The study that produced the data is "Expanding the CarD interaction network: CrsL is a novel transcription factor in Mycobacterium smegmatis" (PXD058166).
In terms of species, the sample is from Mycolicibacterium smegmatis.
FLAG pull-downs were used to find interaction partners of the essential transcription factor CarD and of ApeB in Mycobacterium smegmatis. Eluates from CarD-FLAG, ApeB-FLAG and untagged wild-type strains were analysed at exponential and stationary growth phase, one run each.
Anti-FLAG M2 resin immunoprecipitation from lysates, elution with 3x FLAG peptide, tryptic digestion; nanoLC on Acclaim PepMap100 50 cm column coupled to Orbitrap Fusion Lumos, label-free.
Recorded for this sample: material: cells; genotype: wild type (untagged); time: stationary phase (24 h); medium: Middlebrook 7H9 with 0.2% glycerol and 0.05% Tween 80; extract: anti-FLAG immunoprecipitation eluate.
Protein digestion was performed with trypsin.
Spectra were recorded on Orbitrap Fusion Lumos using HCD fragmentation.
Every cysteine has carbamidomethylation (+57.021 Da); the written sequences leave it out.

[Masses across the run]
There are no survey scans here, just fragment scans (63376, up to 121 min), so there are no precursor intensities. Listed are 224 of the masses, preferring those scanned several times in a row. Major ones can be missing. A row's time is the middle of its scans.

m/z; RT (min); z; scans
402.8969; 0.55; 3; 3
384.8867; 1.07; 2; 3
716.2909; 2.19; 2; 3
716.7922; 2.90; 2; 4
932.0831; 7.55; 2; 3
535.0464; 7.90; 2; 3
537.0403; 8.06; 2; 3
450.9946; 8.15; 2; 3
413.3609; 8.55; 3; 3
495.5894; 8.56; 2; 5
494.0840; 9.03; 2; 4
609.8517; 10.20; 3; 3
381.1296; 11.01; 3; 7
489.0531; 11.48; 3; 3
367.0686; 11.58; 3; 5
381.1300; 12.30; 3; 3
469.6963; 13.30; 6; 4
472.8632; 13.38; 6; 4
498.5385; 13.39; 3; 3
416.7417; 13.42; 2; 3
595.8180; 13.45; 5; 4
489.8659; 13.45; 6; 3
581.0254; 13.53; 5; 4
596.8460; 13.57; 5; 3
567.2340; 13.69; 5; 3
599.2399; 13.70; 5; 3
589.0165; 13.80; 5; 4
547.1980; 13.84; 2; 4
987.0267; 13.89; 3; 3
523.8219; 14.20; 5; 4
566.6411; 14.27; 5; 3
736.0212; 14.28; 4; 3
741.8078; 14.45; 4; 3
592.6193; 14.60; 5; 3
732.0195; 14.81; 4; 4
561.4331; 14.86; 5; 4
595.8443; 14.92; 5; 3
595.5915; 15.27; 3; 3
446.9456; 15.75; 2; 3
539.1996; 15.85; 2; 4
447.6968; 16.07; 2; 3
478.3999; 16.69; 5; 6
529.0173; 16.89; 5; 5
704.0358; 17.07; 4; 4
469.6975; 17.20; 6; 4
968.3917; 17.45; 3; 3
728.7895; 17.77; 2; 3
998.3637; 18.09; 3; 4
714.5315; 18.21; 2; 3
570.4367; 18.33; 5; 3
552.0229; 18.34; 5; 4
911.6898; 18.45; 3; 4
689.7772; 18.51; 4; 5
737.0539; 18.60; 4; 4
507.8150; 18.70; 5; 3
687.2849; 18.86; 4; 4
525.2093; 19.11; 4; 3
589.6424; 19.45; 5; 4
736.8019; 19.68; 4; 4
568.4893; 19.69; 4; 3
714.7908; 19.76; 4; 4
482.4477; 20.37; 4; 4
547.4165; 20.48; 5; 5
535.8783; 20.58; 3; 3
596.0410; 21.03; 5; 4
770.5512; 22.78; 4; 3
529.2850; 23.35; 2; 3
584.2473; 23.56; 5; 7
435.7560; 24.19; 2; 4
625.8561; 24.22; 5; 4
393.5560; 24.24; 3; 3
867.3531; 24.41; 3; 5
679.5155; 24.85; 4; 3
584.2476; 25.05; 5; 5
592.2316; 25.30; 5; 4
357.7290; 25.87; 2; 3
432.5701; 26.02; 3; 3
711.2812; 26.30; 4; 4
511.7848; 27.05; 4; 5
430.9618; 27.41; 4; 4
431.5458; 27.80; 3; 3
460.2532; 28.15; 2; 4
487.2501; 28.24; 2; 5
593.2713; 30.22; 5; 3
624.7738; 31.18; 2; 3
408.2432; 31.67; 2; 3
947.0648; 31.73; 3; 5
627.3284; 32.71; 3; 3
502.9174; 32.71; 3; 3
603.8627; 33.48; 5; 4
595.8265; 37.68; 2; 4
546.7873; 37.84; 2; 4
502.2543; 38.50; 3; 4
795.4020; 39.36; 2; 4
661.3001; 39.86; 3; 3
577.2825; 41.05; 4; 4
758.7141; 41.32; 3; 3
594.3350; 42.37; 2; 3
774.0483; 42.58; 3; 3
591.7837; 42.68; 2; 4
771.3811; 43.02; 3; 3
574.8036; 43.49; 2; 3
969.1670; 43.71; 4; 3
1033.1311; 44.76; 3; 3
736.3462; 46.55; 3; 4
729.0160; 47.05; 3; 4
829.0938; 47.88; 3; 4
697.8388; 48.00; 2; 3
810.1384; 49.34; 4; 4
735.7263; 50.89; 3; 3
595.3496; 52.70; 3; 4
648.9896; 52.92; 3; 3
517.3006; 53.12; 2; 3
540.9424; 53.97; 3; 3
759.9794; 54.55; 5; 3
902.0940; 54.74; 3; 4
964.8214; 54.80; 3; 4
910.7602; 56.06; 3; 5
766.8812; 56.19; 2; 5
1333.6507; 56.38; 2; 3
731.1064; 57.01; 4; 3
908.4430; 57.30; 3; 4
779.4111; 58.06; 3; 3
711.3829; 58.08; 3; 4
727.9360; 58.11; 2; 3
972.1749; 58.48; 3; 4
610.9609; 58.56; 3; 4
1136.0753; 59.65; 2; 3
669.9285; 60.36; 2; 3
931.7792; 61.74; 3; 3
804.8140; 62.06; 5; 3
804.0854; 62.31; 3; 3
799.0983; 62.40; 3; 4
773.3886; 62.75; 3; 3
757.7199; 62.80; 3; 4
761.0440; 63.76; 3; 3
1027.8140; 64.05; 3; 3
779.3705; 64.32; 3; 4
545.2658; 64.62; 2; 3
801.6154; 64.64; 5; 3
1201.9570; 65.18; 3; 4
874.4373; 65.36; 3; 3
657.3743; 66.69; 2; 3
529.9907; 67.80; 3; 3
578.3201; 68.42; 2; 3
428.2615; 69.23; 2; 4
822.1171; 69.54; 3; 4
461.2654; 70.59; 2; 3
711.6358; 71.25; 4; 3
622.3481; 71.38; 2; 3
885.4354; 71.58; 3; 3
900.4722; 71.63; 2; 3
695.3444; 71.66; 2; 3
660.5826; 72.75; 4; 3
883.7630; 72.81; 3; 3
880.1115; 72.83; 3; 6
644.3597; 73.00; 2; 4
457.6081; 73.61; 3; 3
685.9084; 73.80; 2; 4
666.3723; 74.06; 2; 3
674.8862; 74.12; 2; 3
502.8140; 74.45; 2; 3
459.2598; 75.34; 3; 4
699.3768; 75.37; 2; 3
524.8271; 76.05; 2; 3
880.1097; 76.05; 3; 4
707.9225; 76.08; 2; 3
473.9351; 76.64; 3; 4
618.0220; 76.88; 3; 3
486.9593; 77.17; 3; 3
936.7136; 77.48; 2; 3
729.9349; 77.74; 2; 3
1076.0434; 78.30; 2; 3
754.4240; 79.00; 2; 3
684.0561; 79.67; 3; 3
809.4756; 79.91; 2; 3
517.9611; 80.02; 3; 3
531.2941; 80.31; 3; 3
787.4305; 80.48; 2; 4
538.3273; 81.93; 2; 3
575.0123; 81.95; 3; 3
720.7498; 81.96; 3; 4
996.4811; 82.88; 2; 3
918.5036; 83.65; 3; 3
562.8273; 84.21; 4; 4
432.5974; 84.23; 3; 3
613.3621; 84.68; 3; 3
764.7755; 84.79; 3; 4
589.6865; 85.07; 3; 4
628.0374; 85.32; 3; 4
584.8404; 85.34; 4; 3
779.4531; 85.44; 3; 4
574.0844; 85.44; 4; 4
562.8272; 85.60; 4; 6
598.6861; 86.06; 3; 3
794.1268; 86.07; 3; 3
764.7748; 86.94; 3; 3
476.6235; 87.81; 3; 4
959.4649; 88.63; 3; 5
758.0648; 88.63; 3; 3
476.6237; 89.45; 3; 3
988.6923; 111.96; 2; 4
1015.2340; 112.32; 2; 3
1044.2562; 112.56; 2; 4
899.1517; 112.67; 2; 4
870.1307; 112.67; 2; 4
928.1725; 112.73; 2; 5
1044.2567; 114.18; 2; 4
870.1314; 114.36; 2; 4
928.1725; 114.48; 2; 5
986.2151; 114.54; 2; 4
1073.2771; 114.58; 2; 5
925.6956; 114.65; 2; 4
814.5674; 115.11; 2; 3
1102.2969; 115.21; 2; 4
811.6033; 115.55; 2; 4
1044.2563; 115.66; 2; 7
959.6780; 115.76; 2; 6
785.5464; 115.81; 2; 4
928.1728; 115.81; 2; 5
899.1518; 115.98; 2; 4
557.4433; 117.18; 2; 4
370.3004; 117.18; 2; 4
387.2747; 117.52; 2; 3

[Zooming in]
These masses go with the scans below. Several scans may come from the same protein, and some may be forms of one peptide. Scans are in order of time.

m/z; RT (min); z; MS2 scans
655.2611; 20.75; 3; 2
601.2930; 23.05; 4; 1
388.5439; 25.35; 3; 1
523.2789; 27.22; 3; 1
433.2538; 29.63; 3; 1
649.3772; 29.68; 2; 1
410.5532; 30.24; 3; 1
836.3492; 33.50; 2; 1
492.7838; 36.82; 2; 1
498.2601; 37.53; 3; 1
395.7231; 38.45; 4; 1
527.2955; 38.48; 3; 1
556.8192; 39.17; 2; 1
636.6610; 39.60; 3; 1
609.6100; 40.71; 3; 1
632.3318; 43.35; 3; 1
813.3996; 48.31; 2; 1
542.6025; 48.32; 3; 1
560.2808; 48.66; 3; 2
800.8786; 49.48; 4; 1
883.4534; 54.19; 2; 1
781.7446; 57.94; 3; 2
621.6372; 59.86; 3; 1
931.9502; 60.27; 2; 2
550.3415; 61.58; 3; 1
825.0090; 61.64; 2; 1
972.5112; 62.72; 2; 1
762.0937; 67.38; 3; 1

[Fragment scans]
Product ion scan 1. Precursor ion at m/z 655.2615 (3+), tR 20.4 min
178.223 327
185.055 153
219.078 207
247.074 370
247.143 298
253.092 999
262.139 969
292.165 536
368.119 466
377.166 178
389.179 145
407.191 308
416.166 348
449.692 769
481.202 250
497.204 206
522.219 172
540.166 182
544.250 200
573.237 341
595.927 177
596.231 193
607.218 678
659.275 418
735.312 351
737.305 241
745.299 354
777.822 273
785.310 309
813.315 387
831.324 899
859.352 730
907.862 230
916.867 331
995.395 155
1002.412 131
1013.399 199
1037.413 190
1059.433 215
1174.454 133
Ion assignments: none made
Candidate sequences: not identified

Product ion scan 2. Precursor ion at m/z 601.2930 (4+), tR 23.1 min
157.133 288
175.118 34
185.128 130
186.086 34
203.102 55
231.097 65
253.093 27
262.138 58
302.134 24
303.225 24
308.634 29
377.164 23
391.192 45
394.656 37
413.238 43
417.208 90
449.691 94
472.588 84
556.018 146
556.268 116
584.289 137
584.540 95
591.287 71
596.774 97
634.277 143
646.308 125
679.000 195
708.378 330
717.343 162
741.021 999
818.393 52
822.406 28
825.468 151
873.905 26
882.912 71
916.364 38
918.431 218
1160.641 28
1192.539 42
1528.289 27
Ion assignments: y_1 (175.118) | a_2 (203.102) | b_2 (231.097) | b_3 (302.134) | y_7++ (413.238) | y_13+++ (472.588) | y_13++ (708.378) | y_7 (825.468) | b_10 (916.364)
Candidate sequences:
1) TEADAGADGQAPTGPTHPFVVAHR, fairly high, 90%
Protein: Glycerophosphoryl diester phosphodiesterase (glpQ1, I7GFR9)

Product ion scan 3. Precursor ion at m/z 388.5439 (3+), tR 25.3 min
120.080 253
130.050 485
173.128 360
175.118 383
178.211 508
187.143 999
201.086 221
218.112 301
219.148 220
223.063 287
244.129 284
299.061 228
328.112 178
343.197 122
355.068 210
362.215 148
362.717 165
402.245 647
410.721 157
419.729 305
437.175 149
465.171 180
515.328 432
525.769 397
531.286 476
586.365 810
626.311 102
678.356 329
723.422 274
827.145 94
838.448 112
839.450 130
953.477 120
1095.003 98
Ion assignments: y_1 (175.118) | internal-PDD (328.112) | y_6++ (362.215) | y_3 (402.245) | y_7-H2O++ (410.721) | y_7++ (419.729) | internal-PDDH (465.171) | y_4 (515.328) | y_9++ (525.769) | y_5 (586.365) | y_6 (723.422) | y_7 (838.448) | y_8 (953.477)
Candidate sequences:
1) LPDDHALLNR, high, 99%
Protein: Dihydroorotate dehydrogenase (quinone) (pyrD, A0QZY9)

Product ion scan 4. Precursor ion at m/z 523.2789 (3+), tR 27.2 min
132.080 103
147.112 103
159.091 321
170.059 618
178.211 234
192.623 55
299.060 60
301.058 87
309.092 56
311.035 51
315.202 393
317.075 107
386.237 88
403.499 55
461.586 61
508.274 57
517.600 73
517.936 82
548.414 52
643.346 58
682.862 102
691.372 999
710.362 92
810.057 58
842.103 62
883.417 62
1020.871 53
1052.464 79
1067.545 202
Ion assignments: y_1 (147.112) | W immonium (159.091) | y_3 (315.202) | y_4 (386.237) | precursor-NH3+++ (517.600) | precursor-NH3+++ isotope (517.936) | y_13-NH3++ (682.862) | y_13++ (691.372) | b_9-NH3 (1052.464)
Candidate sequences:
1) WPIRGESENLAPAK, fairly high, 90%
Protein: Glucose-1-phosphate adenylyltransferase (glgC, A0R2E1)

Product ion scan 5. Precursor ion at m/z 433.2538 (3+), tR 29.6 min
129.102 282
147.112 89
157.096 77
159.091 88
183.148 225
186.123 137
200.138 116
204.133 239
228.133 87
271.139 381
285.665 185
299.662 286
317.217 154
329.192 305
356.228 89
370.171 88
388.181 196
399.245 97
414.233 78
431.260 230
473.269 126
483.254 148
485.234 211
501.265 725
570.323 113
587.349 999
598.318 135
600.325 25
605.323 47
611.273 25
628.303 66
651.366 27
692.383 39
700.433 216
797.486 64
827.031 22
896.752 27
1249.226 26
Ion assignments: y_1-H2O (129.102) | y_1 (147.112) | internal-GV (157.096) | b_2 (186.123) | internal-NI-CO (200.138) | y_2 (204.133) | internal-NI (228.133) | internal-GVN (271.139) | y_6-NH3++ (285.665) | b_6++ (299.662) | y_3 (317.217) | b_4-H2O (370.171) | b_4 (388.181) | y_8++ (399.245) | y_4-NH3 (414.233) | y_4 (431.260) | a_5 (473.269) | b_5-H2O (483.254) | b_5 (501.265) | y_6-NH3 (570.323) | y_6 (587.349) | b_6 (598.318) | y_7 (700.433) | y_8 (797.486)
Candidate sequences:
1) GKSDIPIGVNIGK, high, 99%
Protein: Dihydroorotate dehydrogenase (quinone) (pyrD, A0QZY9)

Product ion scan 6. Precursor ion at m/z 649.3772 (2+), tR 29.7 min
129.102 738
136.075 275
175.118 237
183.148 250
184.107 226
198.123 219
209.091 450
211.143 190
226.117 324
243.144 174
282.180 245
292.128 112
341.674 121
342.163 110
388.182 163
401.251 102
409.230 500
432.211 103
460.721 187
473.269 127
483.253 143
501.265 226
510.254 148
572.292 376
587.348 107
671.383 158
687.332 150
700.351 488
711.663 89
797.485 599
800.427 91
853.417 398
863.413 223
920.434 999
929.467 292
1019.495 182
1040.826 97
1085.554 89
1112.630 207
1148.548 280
Same neutral mass as scan 5, at another charge and at about the same time. Recurring here: scan 5's b_4, b_5, y_6 and y_8.
Ion assignments: y_1-H2O (129.102) | b_4 (388.182) | a_5 (473.269) | b_5-H2O (483.253) | b_5 (501.265) | y_6 (587.348) | y_8 (797.485) | y_11 (1112.630)
Candidate sequences:
1) GKSDIPIGVNIGK, fairly high, 90%
Protein: Dihydroorotate dehydrogenase (quinone) (pyrD, A0QZY9)
Further peaks fit a co-eluting peptide: NKPIAFEEVGYQYPHR (3+), giving y_1 (175.118) | b_2 (243.144) | y_3 (409.230) | y_4 (572.292) | b_6 (671.383) | y_5 (700.351) | b_7 (800.427) | y_6 (863.413) | y_7 (920.434) | b_8 (929.467) | b_10 (1085.554) | y_9 (1148.548)

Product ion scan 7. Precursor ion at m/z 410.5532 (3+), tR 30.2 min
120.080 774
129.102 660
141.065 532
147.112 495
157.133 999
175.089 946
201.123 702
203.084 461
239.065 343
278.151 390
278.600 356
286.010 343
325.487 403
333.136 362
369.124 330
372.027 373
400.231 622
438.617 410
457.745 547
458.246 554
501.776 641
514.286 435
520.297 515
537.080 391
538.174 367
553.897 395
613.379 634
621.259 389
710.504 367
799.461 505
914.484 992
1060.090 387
Ion assignments: y_1-H2O (129.102) | y_1 (147.112) | a_2 (175.089) | b_2 (203.084) | y_6++ (400.231) | y_7++ (457.745) | y_7++ isotope (458.246) | y_8++ (514.286) | y_5 (613.379) | y_6 (799.461) | y_7 (914.484)
Candidate sequences:
1) MALDWNRPVK, high, 99%
Protein: Glycerophosphoryl diester phosphodiesterase (glpQ1, I7GFR9)

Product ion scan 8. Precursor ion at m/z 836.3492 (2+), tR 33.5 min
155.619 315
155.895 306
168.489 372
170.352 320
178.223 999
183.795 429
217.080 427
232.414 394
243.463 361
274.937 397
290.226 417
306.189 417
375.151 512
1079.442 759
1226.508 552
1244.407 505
Ion assignments: b_2 (217.080) | b_4 (375.151) | y_10 (1079.442) | y_11 (1226.508)
Candidate sequences:
1) SEASAFGCIDADESGR, fairly high, 90%
Protein: Glucose-1-phosphate adenylyltransferase (glgC, A0R2E1)

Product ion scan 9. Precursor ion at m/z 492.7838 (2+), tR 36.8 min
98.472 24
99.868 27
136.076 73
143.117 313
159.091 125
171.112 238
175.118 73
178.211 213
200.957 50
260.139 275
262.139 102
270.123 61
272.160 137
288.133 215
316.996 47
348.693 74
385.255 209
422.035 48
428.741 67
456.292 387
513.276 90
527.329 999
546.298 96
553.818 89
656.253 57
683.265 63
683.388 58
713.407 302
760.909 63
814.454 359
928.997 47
Ion assignments: a_2 (143.117) | W immonium (159.091) | b_2 (171.112) | y_1 (175.118) | internal-TW-CO (260.139) | internal-TW-H2O (270.123) | b_3 (272.160) | internal-TW (288.133) | y_6-NH3++ (348.693) | y_3 (385.255) | y_4 (456.292) | y_5 (527.329) | y_6 (713.407) | y_7 (814.454)
Candidate sequences:
1) AVTWAAPLR, high, 99%
Protein: Dihydroorotate dehydrogenase (quinone) (pyrD, A0QZY9)

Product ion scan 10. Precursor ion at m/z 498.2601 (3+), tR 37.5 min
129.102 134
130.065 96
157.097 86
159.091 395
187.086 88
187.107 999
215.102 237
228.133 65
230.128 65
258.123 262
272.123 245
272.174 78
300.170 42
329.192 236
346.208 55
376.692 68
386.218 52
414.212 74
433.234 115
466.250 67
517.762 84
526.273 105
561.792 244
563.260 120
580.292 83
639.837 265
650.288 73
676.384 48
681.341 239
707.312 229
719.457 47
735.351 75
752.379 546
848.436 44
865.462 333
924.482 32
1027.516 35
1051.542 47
Ion assignments: internal-VG-CO (129.102) | internal-VG (157.097) | W immonium (159.091) | a_2 (187.107) | b_2 (215.102) | internal-GVA (228.133) | internal-AW-CO (230.128) | internal-AW (258.123) | b_3 (272.123) | internal-WI-CO (272.174) | internal-WI (300.170) | y_3 (329.192) | y_7++ (376.692) | internal-GVAW (414.212) | y_8++ (433.234) | y_4 (466.250) | y_9-NH3++ (517.762) | y_9++ (526.273) | y_10++ (561.792) | y_5 (580.292) | y_12++ (639.837) | y_6 (681.341) | y_7-NH3 (735.351) | y_7 (752.379) | y_8-NH3 (848.436) | y_8 (865.462) | b_10 (1027.516) | y_9 (1051.542)
Candidate sequences:
1) DVGVAWIATNHPGR, high, 99%
Protein: Glycerophosphoryl diester phosphodiesterase (glpQ1, I7GFR9)
Further peaks fit a co-eluting peptide: LQGIVSWGSGCAQK (3+), giving y_3 (346.208) | y_5 (563.260) | y_6 (650.288) | y_7 (707.312)

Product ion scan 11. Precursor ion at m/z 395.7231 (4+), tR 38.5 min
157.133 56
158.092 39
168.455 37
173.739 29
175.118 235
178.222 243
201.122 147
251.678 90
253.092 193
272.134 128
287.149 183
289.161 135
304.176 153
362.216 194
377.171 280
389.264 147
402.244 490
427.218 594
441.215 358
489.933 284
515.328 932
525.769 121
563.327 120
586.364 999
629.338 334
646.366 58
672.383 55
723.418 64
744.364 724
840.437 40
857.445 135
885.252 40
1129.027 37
Against scan 3, this peptide measures about 416.25 Da heavier. The peaks in common include that scan's y_1, y_3, y_4, y_5, y_6, y_6++ and y_9++.
Ion assignments: y_1-NH3 (158.092) | y_1 (175.118) | internal-DH (253.092) | y_2-NH3 (272.134) | y_2 (289.161) | internal-FR (304.176) | y_6++ (362.216) | a_3 (389.264) | y_3 (402.244) | y_4 (515.328) | y_9++ (525.769) | y_5 (586.364) | y_6 (723.418) | b_7 (857.445)
Candidate sequences:
1) LFRLPDDHALLNR, high, 99%
Protein: Dihydroorotate dehydrogenase (quinone) (pyrD, A0QZY9)

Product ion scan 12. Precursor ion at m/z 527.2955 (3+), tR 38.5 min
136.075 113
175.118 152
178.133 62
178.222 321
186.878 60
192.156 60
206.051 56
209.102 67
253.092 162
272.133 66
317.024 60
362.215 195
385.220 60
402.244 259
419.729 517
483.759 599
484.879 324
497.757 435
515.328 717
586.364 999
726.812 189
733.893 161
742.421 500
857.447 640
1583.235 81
The same neutral mass as scan 11, at another charge and at about the same time. Recurring here: scan 11's b_7, y_1, y_3, y_4, y_5 and y_6++.
Ion assignments: y_1 (175.118) | internal-HA (209.102) | internal-DH (253.092) | y_2-NH3 (272.133) | y_6++ (362.215) | y_3-NH3 (385.220) | y_3 (402.244) | y_7++ (419.729) | b_8++ (497.757) | y_4 (515.328) | y_5 (586.364) | y_12++ (733.893) | b_6 (742.421) | b_7 (857.447)
Candidate sequences:
1) LFRLPDDHALLNR, high, 99%
Protein: Dihydroorotate dehydrogenase (quinone) (pyrD, A0QZY9)

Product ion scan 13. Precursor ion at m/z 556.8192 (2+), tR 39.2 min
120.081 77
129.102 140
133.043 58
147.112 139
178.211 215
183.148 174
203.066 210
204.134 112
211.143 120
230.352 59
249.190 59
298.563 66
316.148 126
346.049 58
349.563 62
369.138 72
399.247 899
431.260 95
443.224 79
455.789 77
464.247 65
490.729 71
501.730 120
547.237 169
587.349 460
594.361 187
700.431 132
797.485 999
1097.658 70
Relative to scan 5, the neutral mass is about 185.12 Da lighter. Recurring here: that scan's y_1, y_2, y_4, y_6, y_7, y_8 and y_8++. Moved by the same mass: that scan's b_4 to 203.066 (b_2 here), b_5 to 316.148 (b_3 here).
Ion assignments: y_1-H2O (129.102) | y_1 (147.112) | internal-IP-CO (183.148) | b_2 (203.066) | y_2 (204.134) | internal-IP (211.143) | b_3 (316.148) | y_8++ (399.247) | y_4 (431.260) | y_9++ (455.789) | y_6 (587.349) | internal-PIGVNI (594.361) | y_7 (700.431) | y_8 (797.485)
Candidate sequences:
1) SDIPIGVNIGK, high, 99%
Protein: Dihydroorotate dehydrogenase (quinone) (pyrD, A0QZY9)

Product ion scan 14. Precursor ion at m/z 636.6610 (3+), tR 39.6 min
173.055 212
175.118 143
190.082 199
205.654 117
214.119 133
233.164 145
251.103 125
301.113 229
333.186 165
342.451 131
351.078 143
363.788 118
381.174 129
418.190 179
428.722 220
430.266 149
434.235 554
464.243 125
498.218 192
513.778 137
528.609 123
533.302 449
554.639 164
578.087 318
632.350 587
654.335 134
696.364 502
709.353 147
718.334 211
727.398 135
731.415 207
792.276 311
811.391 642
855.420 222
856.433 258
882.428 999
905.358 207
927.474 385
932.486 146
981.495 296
Ion assignments: y_1 (175.118) | y_3 (333.186) | b_8++ (428.722) | b_4 (430.266) | y_4 (434.235) | b_9++ (464.243) | internal-PAEEA (498.218) | b_10++ (513.778) | y_5 (533.302) | y_6 (696.364) | b_7 (727.398) | y_7 (811.391) | b_8 (856.433) | y_8 (882.428) | b_9 (927.474) | y_9 (981.495)
Candidate sequences:
1) TKVTPAEEAVADYVTSAR, high, 99%
Protein: Dihydroorotate dehydrogenase (quinone) (pyrD, A0QZY9)

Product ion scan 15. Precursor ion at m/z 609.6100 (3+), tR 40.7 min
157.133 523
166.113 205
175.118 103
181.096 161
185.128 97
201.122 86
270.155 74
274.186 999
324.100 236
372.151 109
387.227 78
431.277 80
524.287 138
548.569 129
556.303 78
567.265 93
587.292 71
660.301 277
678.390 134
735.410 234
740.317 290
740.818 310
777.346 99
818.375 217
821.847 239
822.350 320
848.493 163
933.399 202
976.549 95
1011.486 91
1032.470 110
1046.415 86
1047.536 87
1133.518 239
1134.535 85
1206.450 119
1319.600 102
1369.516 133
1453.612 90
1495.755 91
Ion assignments: a_2 (157.133) | y_1 (175.118) | b_2 (185.128) | internal-TV (201.122) | y_2 (274.186) | internal-YC (324.100) | y_9++ (567.265) | y_10++ (660.301) | y_11++ (740.317) | y_11++ isotope (740.818) | y_6 (818.375) | y_12++ (821.847) | y_12++ isotope (822.350) | y_7 (933.399) | y_8 (1032.470) | y_9 (1133.518) | y_10 (1319.600)
Candidate sequences:
1) ALYCWTVDHYEDVR, high, 99%
Protein: Glycerophosphoryl diester phosphodiesterase (glpQ1, I7GFR9)

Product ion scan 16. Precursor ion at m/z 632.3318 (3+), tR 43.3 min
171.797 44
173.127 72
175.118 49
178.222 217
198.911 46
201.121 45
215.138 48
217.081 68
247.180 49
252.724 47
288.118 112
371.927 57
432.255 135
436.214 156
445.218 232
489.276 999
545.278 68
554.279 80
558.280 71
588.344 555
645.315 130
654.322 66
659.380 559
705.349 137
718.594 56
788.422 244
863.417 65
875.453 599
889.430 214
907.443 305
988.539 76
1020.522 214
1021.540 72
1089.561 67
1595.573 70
Ion assignments: internal-LS-CO (173.127) | y_1 (175.118) | internal-LS (201.121) | internal-TL (215.138) | internal-SE (217.081) | internal-SEA (288.118) | y_4 (432.255) | b_8-H2O++ (445.218) | y_5 (489.276) | b_10-H2O++ (545.278) | b_10++ (554.279) | b_5 (558.280) | y_6 (588.344) | b_12-H2O++ (645.315) | b_12++ (654.322) | y_7 (659.380) | b_6 (705.349) | y_8 (788.422) | y_9 (875.453) | b_8-H2O (889.430) | b_8 (907.443) | y_10 (988.539) | b_9 (1020.522)
Candidate sequences:
1) LRACGFTTLSEAVGSAVR, high, 99%
Protein: Dihydroorotate dehydrogenase (quinone) (pyrD, A0QZY9)

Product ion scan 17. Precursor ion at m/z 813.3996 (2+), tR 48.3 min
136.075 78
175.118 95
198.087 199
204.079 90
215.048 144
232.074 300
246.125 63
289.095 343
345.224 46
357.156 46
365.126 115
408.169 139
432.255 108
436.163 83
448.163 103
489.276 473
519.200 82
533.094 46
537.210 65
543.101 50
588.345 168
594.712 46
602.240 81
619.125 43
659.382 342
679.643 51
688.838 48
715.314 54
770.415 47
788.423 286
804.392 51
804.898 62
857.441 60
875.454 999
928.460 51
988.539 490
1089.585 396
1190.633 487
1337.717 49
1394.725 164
Relative to scan 16, this peptide measures about 269.19 Da lighter. Shared peaks include that scan's y_1, y_4, y_5, y_6, y_7, y_8, y_9 and y_10. Shifted by that mass: that scan's b_5 to 289.095 (b_3 here), b_6 to 436.163 (b_4 here).
Ion assignments: y_1 (175.118) | a_2 (204.079) | b_2 (232.074) | b_3 (289.095) | y_3 (345.224) | internal-CGF (365.126) | a_4 (408.169) | y_4 (432.255) | b_4 (436.163) | y_5 (489.276) | b_5-H2O (519.200) | b_5 (537.210) | y_6 (588.345) | y_7 (659.382) | y_8-H2O (770.415) | y_8 (788.423) | precursor-H2O++ (804.392) | precursor-H2O++ isotope (804.898) | y_9-H2O (857.441) | y_9 (875.454) | y_10 (988.539) | y_11 (1089.585) | y_12 (1190.633) | y_14 (1394.725)
Candidate sequences:
1) ACGFTTLSEAVGSAVR, high, 99%
Protein: Dihydroorotate dehydrogenase (quinone) (pyrD, A0QZY9)

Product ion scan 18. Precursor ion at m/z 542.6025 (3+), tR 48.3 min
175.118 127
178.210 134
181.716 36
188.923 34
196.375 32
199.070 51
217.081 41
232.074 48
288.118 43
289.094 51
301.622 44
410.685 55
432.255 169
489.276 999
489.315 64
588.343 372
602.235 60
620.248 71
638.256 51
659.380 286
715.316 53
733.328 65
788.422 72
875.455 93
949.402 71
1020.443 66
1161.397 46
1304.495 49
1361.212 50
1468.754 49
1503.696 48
The same neutral mass as scan 17, in a different charge state and at about the same time. Recurring here: scan 17's b_3, y_1, y_4, y_5, y_6, y_7, y_8 and y_9.
Ion assignments: y_1 (175.118) | internal-SE-H2O (199.070) | internal-SE (217.081) | b_2 (232.074) | internal-SEA (288.118) | b_3 (289.094) | y_4 (432.255) | y_5 (489.276) | y_6 (588.343) | b_6-H2O (620.248) | b_6 (638.256) | y_7 (659.380) | b_7-H2O (733.328) | y_8 (788.422) | y_9 (875.455) | b_9-H2O (949.402) | b_10-H2O (1020.443)
Candidate sequences:
1) ACGFTTLSEAVGSAVR, high, 99%
Protein: Dihydroorotate dehydrogenase (quinone) (pyrD, A0QZY9)

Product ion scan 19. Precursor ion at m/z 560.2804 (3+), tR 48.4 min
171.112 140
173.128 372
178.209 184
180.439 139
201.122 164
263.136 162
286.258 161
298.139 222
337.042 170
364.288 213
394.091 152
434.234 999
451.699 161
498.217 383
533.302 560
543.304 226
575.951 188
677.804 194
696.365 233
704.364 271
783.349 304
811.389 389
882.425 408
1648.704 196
Relative to scan 14, this peptide measures about 229.14 Da lighter. The peaks in common include that scan's y_4, y_5, y_6, y_7 and y_8. Moved by the same mass: that scan's b_4 to 201.122 (b_2 here).
Ion assignments: internal-AV (171.112) | a_2 (173.128) | b_2 (201.122) | internal-YV (263.136) | internal-PAE (298.139) | y_4 (434.234) | internal-PAEEA (498.217) | y_5 (533.302) | y_6 (696.365) | y_7 (811.389) | y_8 (882.425)
Candidate sequences:
1) VTPAEEAVADYVTSAR, fairly high, 90%
Protein: Dihydroorotate dehydrogenase (quinone) (pyrD, A0QZY9)

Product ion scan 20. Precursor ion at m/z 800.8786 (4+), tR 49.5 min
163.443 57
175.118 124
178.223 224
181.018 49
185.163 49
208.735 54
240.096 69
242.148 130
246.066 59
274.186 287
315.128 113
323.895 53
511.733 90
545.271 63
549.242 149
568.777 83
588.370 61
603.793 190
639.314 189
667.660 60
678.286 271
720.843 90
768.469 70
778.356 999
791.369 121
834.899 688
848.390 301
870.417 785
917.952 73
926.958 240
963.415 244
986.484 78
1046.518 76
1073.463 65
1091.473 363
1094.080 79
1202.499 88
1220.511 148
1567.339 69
Ion assignments: y_1 (175.118) | internal-LQ (242.148) | y_2 (274.186) | internal-QEG (315.128) | b_10++ (511.733) | y_4 (549.242) | b_12++ (603.793) | b_13++ (639.314) | y_5 (678.286) | b_14++ (720.843) | b_15++ (778.356) | y_6 (791.369) | b_16++ (834.899) | y_7 (848.390) | b_17++ (870.417) | b_18-H2O++ (917.952) | b_18++ (926.958) | y_8 (963.415) | y_10-H2O (1073.463) | y_10 (1091.473) | y_11-H2O (1202.499) | y_11 (1220.511)
Candidate sequences:
1) GASADRPEHTLAAYDLALQEGADGLECDVR, high, 99%
Protein: Glycerophosphoryl diester phosphodiesterase (glpQ1, I7GFR9)

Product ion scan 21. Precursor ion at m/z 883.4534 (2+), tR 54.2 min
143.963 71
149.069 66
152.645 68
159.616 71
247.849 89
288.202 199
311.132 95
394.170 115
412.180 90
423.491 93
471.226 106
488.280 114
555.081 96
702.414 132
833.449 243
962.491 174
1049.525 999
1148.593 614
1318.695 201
Ion assignments: y_2 (288.202) | y_4 (488.280) | y_6 (702.414) | y_7 (833.449) | y_8 (962.491) | y_9 (1049.525) | y_10 (1148.593) | y_12 (1318.695)
Candidate sequences:
1) TSTGTGLVSEMTLAELR, high, 99%
Protein: Glycerophosphoryl diester phosphodiesterase (glpQ1, I7GFR9)

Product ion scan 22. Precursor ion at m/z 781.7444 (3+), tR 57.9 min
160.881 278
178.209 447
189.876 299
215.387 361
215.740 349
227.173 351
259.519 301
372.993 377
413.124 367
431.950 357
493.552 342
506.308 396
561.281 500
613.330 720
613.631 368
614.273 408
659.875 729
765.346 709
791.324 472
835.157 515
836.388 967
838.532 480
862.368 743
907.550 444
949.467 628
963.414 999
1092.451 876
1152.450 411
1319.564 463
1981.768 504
Ion assignments: y_4 (561.281) | y_6 (791.324) | b_8 (838.532) | y_7 (862.368) | b_9-H2O (907.550) | y_8 (963.414) | y_9 (1092.451) | y_12 (1319.564)
Candidate sequences:
1) VGDKLVLISVGGIETADDAWER, fairly high, 90%
Protein: Dihydroorotate dehydrogenase (quinone) (pyrD, A0QZY9)
Further peaks fit a co-eluting peptide: AGAADDLIAGFEDAAR (2+), giving b_7 (614.273) | y_7 (765.346) | y_8 (836.388) | y_9 (949.467)

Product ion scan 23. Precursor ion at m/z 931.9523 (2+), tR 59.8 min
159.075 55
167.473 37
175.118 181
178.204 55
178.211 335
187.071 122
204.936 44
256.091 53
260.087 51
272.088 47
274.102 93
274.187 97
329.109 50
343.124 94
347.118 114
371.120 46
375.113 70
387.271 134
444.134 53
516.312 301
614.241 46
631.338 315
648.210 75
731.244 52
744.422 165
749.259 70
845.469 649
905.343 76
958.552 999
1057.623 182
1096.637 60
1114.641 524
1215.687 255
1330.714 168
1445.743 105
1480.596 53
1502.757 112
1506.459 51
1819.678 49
Ion assignments: a_2 (159.075) | y_1 (175.118) | b_2 (187.071) | b_3-H2O (256.091) | internal-SGD (260.087) | b_3 (274.102) | y_2 (274.187) | b_4-H2O (343.124) | internal-DSSG (347.118) | internal-SGDD (375.113) | y_3 (387.271) | y_4 (516.312) | y_5 (631.338) | b_7 (648.210) | b_8-H2O (731.244) | y_6 (744.422) | b_8 (749.259) | y_7 (845.469) | b_10 (905.343) | y_8 (958.552) | y_9 (1057.623) | y_10-H2O (1096.637) | y_10 (1114.641) | y_11 (1215.687) | y_12 (1330.714) | y_13 (1445.743) | y_14 (1502.757)
Candidate sequences:
1) ADSSGDDTGVLTLDELVR, high, 99%
Protein: Glycerophosphoryl diester phosphodiesterase (glpQ1, I7GFR9)

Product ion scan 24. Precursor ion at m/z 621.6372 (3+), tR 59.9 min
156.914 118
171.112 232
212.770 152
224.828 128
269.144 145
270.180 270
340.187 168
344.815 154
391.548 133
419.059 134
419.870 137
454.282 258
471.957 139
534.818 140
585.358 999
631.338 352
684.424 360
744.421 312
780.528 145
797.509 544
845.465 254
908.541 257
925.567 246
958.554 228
Same neutral mass as scan 23, in a different charge state and at about the same time. Recurring here: that scan's y_5, y_6, y_7 and y_8.
Ion assignments: y_5 (631.338) | y_6 (744.421) | y_7 (845.465) | y_8 (958.554)
Candidate sequences:
1) ADSSGDDTGVLTLDELVR, low, 60%
Protein: Glycerophosphoryl diester phosphodiesterase (glpQ1, I7GFR9), if the peptide is right
Further peaks fit a co-eluting peptide: VAVIGTGASAIQIVPEIVK (3+), giving b_2 (171.112) | b_3 (270.180) | y_5 (585.358) | y_6 (684.424) | y_7 (797.509) | y_8 (925.567)

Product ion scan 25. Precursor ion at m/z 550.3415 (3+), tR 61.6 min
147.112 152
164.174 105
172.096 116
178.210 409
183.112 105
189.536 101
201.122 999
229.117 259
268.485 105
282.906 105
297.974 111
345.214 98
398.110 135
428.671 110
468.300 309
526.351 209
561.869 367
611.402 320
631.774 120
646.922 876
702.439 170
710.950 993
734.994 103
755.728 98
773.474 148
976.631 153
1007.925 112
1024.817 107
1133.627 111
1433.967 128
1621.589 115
Ion assignments: y_1 (147.112) | a_2 (201.122) | b_2 (229.117) | y_10++ (526.351) | y_11++ (561.869) | y_12++ (611.402) | y_13++ (646.922) | y_14-NH3++ (702.439) | y_14++ (710.950)
Candidate sequences:
1) DLQAVAALRPILAAVK, fairly high, 90%
Protein: Dihydroorotate dehydrogenase (quinone) (pyrD, A0QZY9)

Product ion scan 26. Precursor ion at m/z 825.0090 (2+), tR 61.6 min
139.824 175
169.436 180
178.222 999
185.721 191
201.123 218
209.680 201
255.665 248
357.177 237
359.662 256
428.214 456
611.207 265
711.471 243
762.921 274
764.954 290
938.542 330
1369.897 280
Ion assignments: a_2 (201.123) | b_3 (357.177) | b_4 (428.214) | y_7 (711.471) | b_9 (938.542)
Candidate sequences:
1) DLQAVAALRPILAAVK, low, 60%
Protein: Dihydroorotate dehydrogenase (quinone) (pyrD, A0QZY9), if the peptide is right

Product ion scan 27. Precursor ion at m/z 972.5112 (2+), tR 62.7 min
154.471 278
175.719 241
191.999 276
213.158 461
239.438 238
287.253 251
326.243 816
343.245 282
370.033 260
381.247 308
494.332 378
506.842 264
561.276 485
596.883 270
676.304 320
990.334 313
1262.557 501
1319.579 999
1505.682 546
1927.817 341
Ion assignments: b_2 (213.158) | b_3 (326.243) | y_4 (561.276) | y_5 (676.304) | y_11 (1262.557) | y_12 (1319.579) | y_14 (1505.682)
Candidate sequences:
1) LVLISVGGIETADDAWER, fairly high, 90%
Protein: Dihydroorotate dehydrogenase (quinone) (pyrD, A0QZY9)

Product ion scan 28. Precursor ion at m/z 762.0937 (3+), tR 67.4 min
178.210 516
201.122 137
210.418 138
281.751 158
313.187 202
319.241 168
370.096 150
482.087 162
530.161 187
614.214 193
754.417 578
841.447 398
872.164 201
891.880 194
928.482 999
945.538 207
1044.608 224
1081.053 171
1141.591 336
Ion assignments: internal-SL (201.122) | internal-VVN (313.187) | y_7 (754.417) | y_8 (841.447) | y_9 (928.482) | b_9 (945.538) | b_10 (1044.608) | y_11 (1141.591)
Candidate sequences:
1) LLNSLASFVVVNVSSPNTPGLR, fairly high, 90%
Protein: Dihydroorotate dehydrogenase (quinone) (pyrD, A0QZY9)

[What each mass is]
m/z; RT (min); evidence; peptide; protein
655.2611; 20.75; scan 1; unlabelled; -
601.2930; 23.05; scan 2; TEADAGADGQAPTGPTHPFVVAHR; glpQ1
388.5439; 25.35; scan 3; LPDDHALLNR; pyrD
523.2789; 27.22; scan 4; WPIRGESENLAPAK; glgC
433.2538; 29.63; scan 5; GKSDIPIGVNIGK; pyrD
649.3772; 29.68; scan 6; GKSDIPIGVNIGK; pyrD
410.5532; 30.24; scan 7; MALDWNRPVK; glpQ1
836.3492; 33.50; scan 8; SEASAFGCIDADESGR; glgC
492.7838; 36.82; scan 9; AVTWAAPLR; pyrD
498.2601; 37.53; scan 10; DVGVAWIATNHPGR; glpQ1
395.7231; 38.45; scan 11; LFRLPDDHALLNR; pyrD
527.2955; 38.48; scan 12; LFRLPDDHALLNR; pyrD
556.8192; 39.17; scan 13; SDIPIGVNIGK; pyrD
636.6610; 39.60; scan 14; TKVTPAEEAVADYVTSAR; pyrD
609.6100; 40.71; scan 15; ALYCWTVDHYEDVR; glpQ1
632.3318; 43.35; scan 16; LRACGFTTLSEAVGSAVR; pyrD
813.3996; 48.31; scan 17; ACGFTTLSEAVGSAVR; pyrD
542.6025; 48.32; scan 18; ACGFTTLSEAVGSAVR; pyrD
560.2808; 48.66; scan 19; VTPAEEAVADYVTSAR; pyrD
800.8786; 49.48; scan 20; GASADRPEHTLAAYDLALQEGADGLECDVR; glpQ1
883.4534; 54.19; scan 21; TSTGTGLVSEMTLAELR; glpQ1
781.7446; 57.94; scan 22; VGDKLVLISVGGIETADDAWER; pyrD
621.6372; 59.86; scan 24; ADSSGDDTGVLTLDELVR (uncertain); glpQ1, if the peptide is right
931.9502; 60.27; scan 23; ADSSGDDTGVLTLDELVR; glpQ1
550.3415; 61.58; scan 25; DLQAVAALRPILAAVK; pyrD
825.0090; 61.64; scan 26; DLQAVAALRPILAAVK (uncertain); pyrD, if the peptide is right
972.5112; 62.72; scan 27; LVLISVGGIETADDAWER; pyrD
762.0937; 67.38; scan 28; LLNSLASFVVVNVSSPNTPGLR; pyrD

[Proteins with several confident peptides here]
- Scans 2, 7, 10, 15, 20, 21 and 23: 7 peptides of Glycerophosphoryl diester phosphodiesterase (glpQ1, I7GFR9). These scans cover residues 2-55, 73-89, 102-129, 236-249 and 253-266 of its 281 residues. Scan 24 may belong here too.
- Scans 3, 5, 6, 9, 11, 12, 13, 14, 16, 17, 18, 19, 22, 25, 27 and 28: 13 peptides of Dihydroorotate dehydrogenase (quinone) (pyrD, A0QZY9). These scans cover residues 28-36, 105-117, 135-203, 283-304 and 337-354 of its 354 residues. Scan 26 may belong here too.
- Scans 4 and 8: 2 peptides of Glucose-1-phosphate adenylyltransferase (glgC, A0R2E1). These scans cover residues 158-173 and 290-303 of its 404 residues.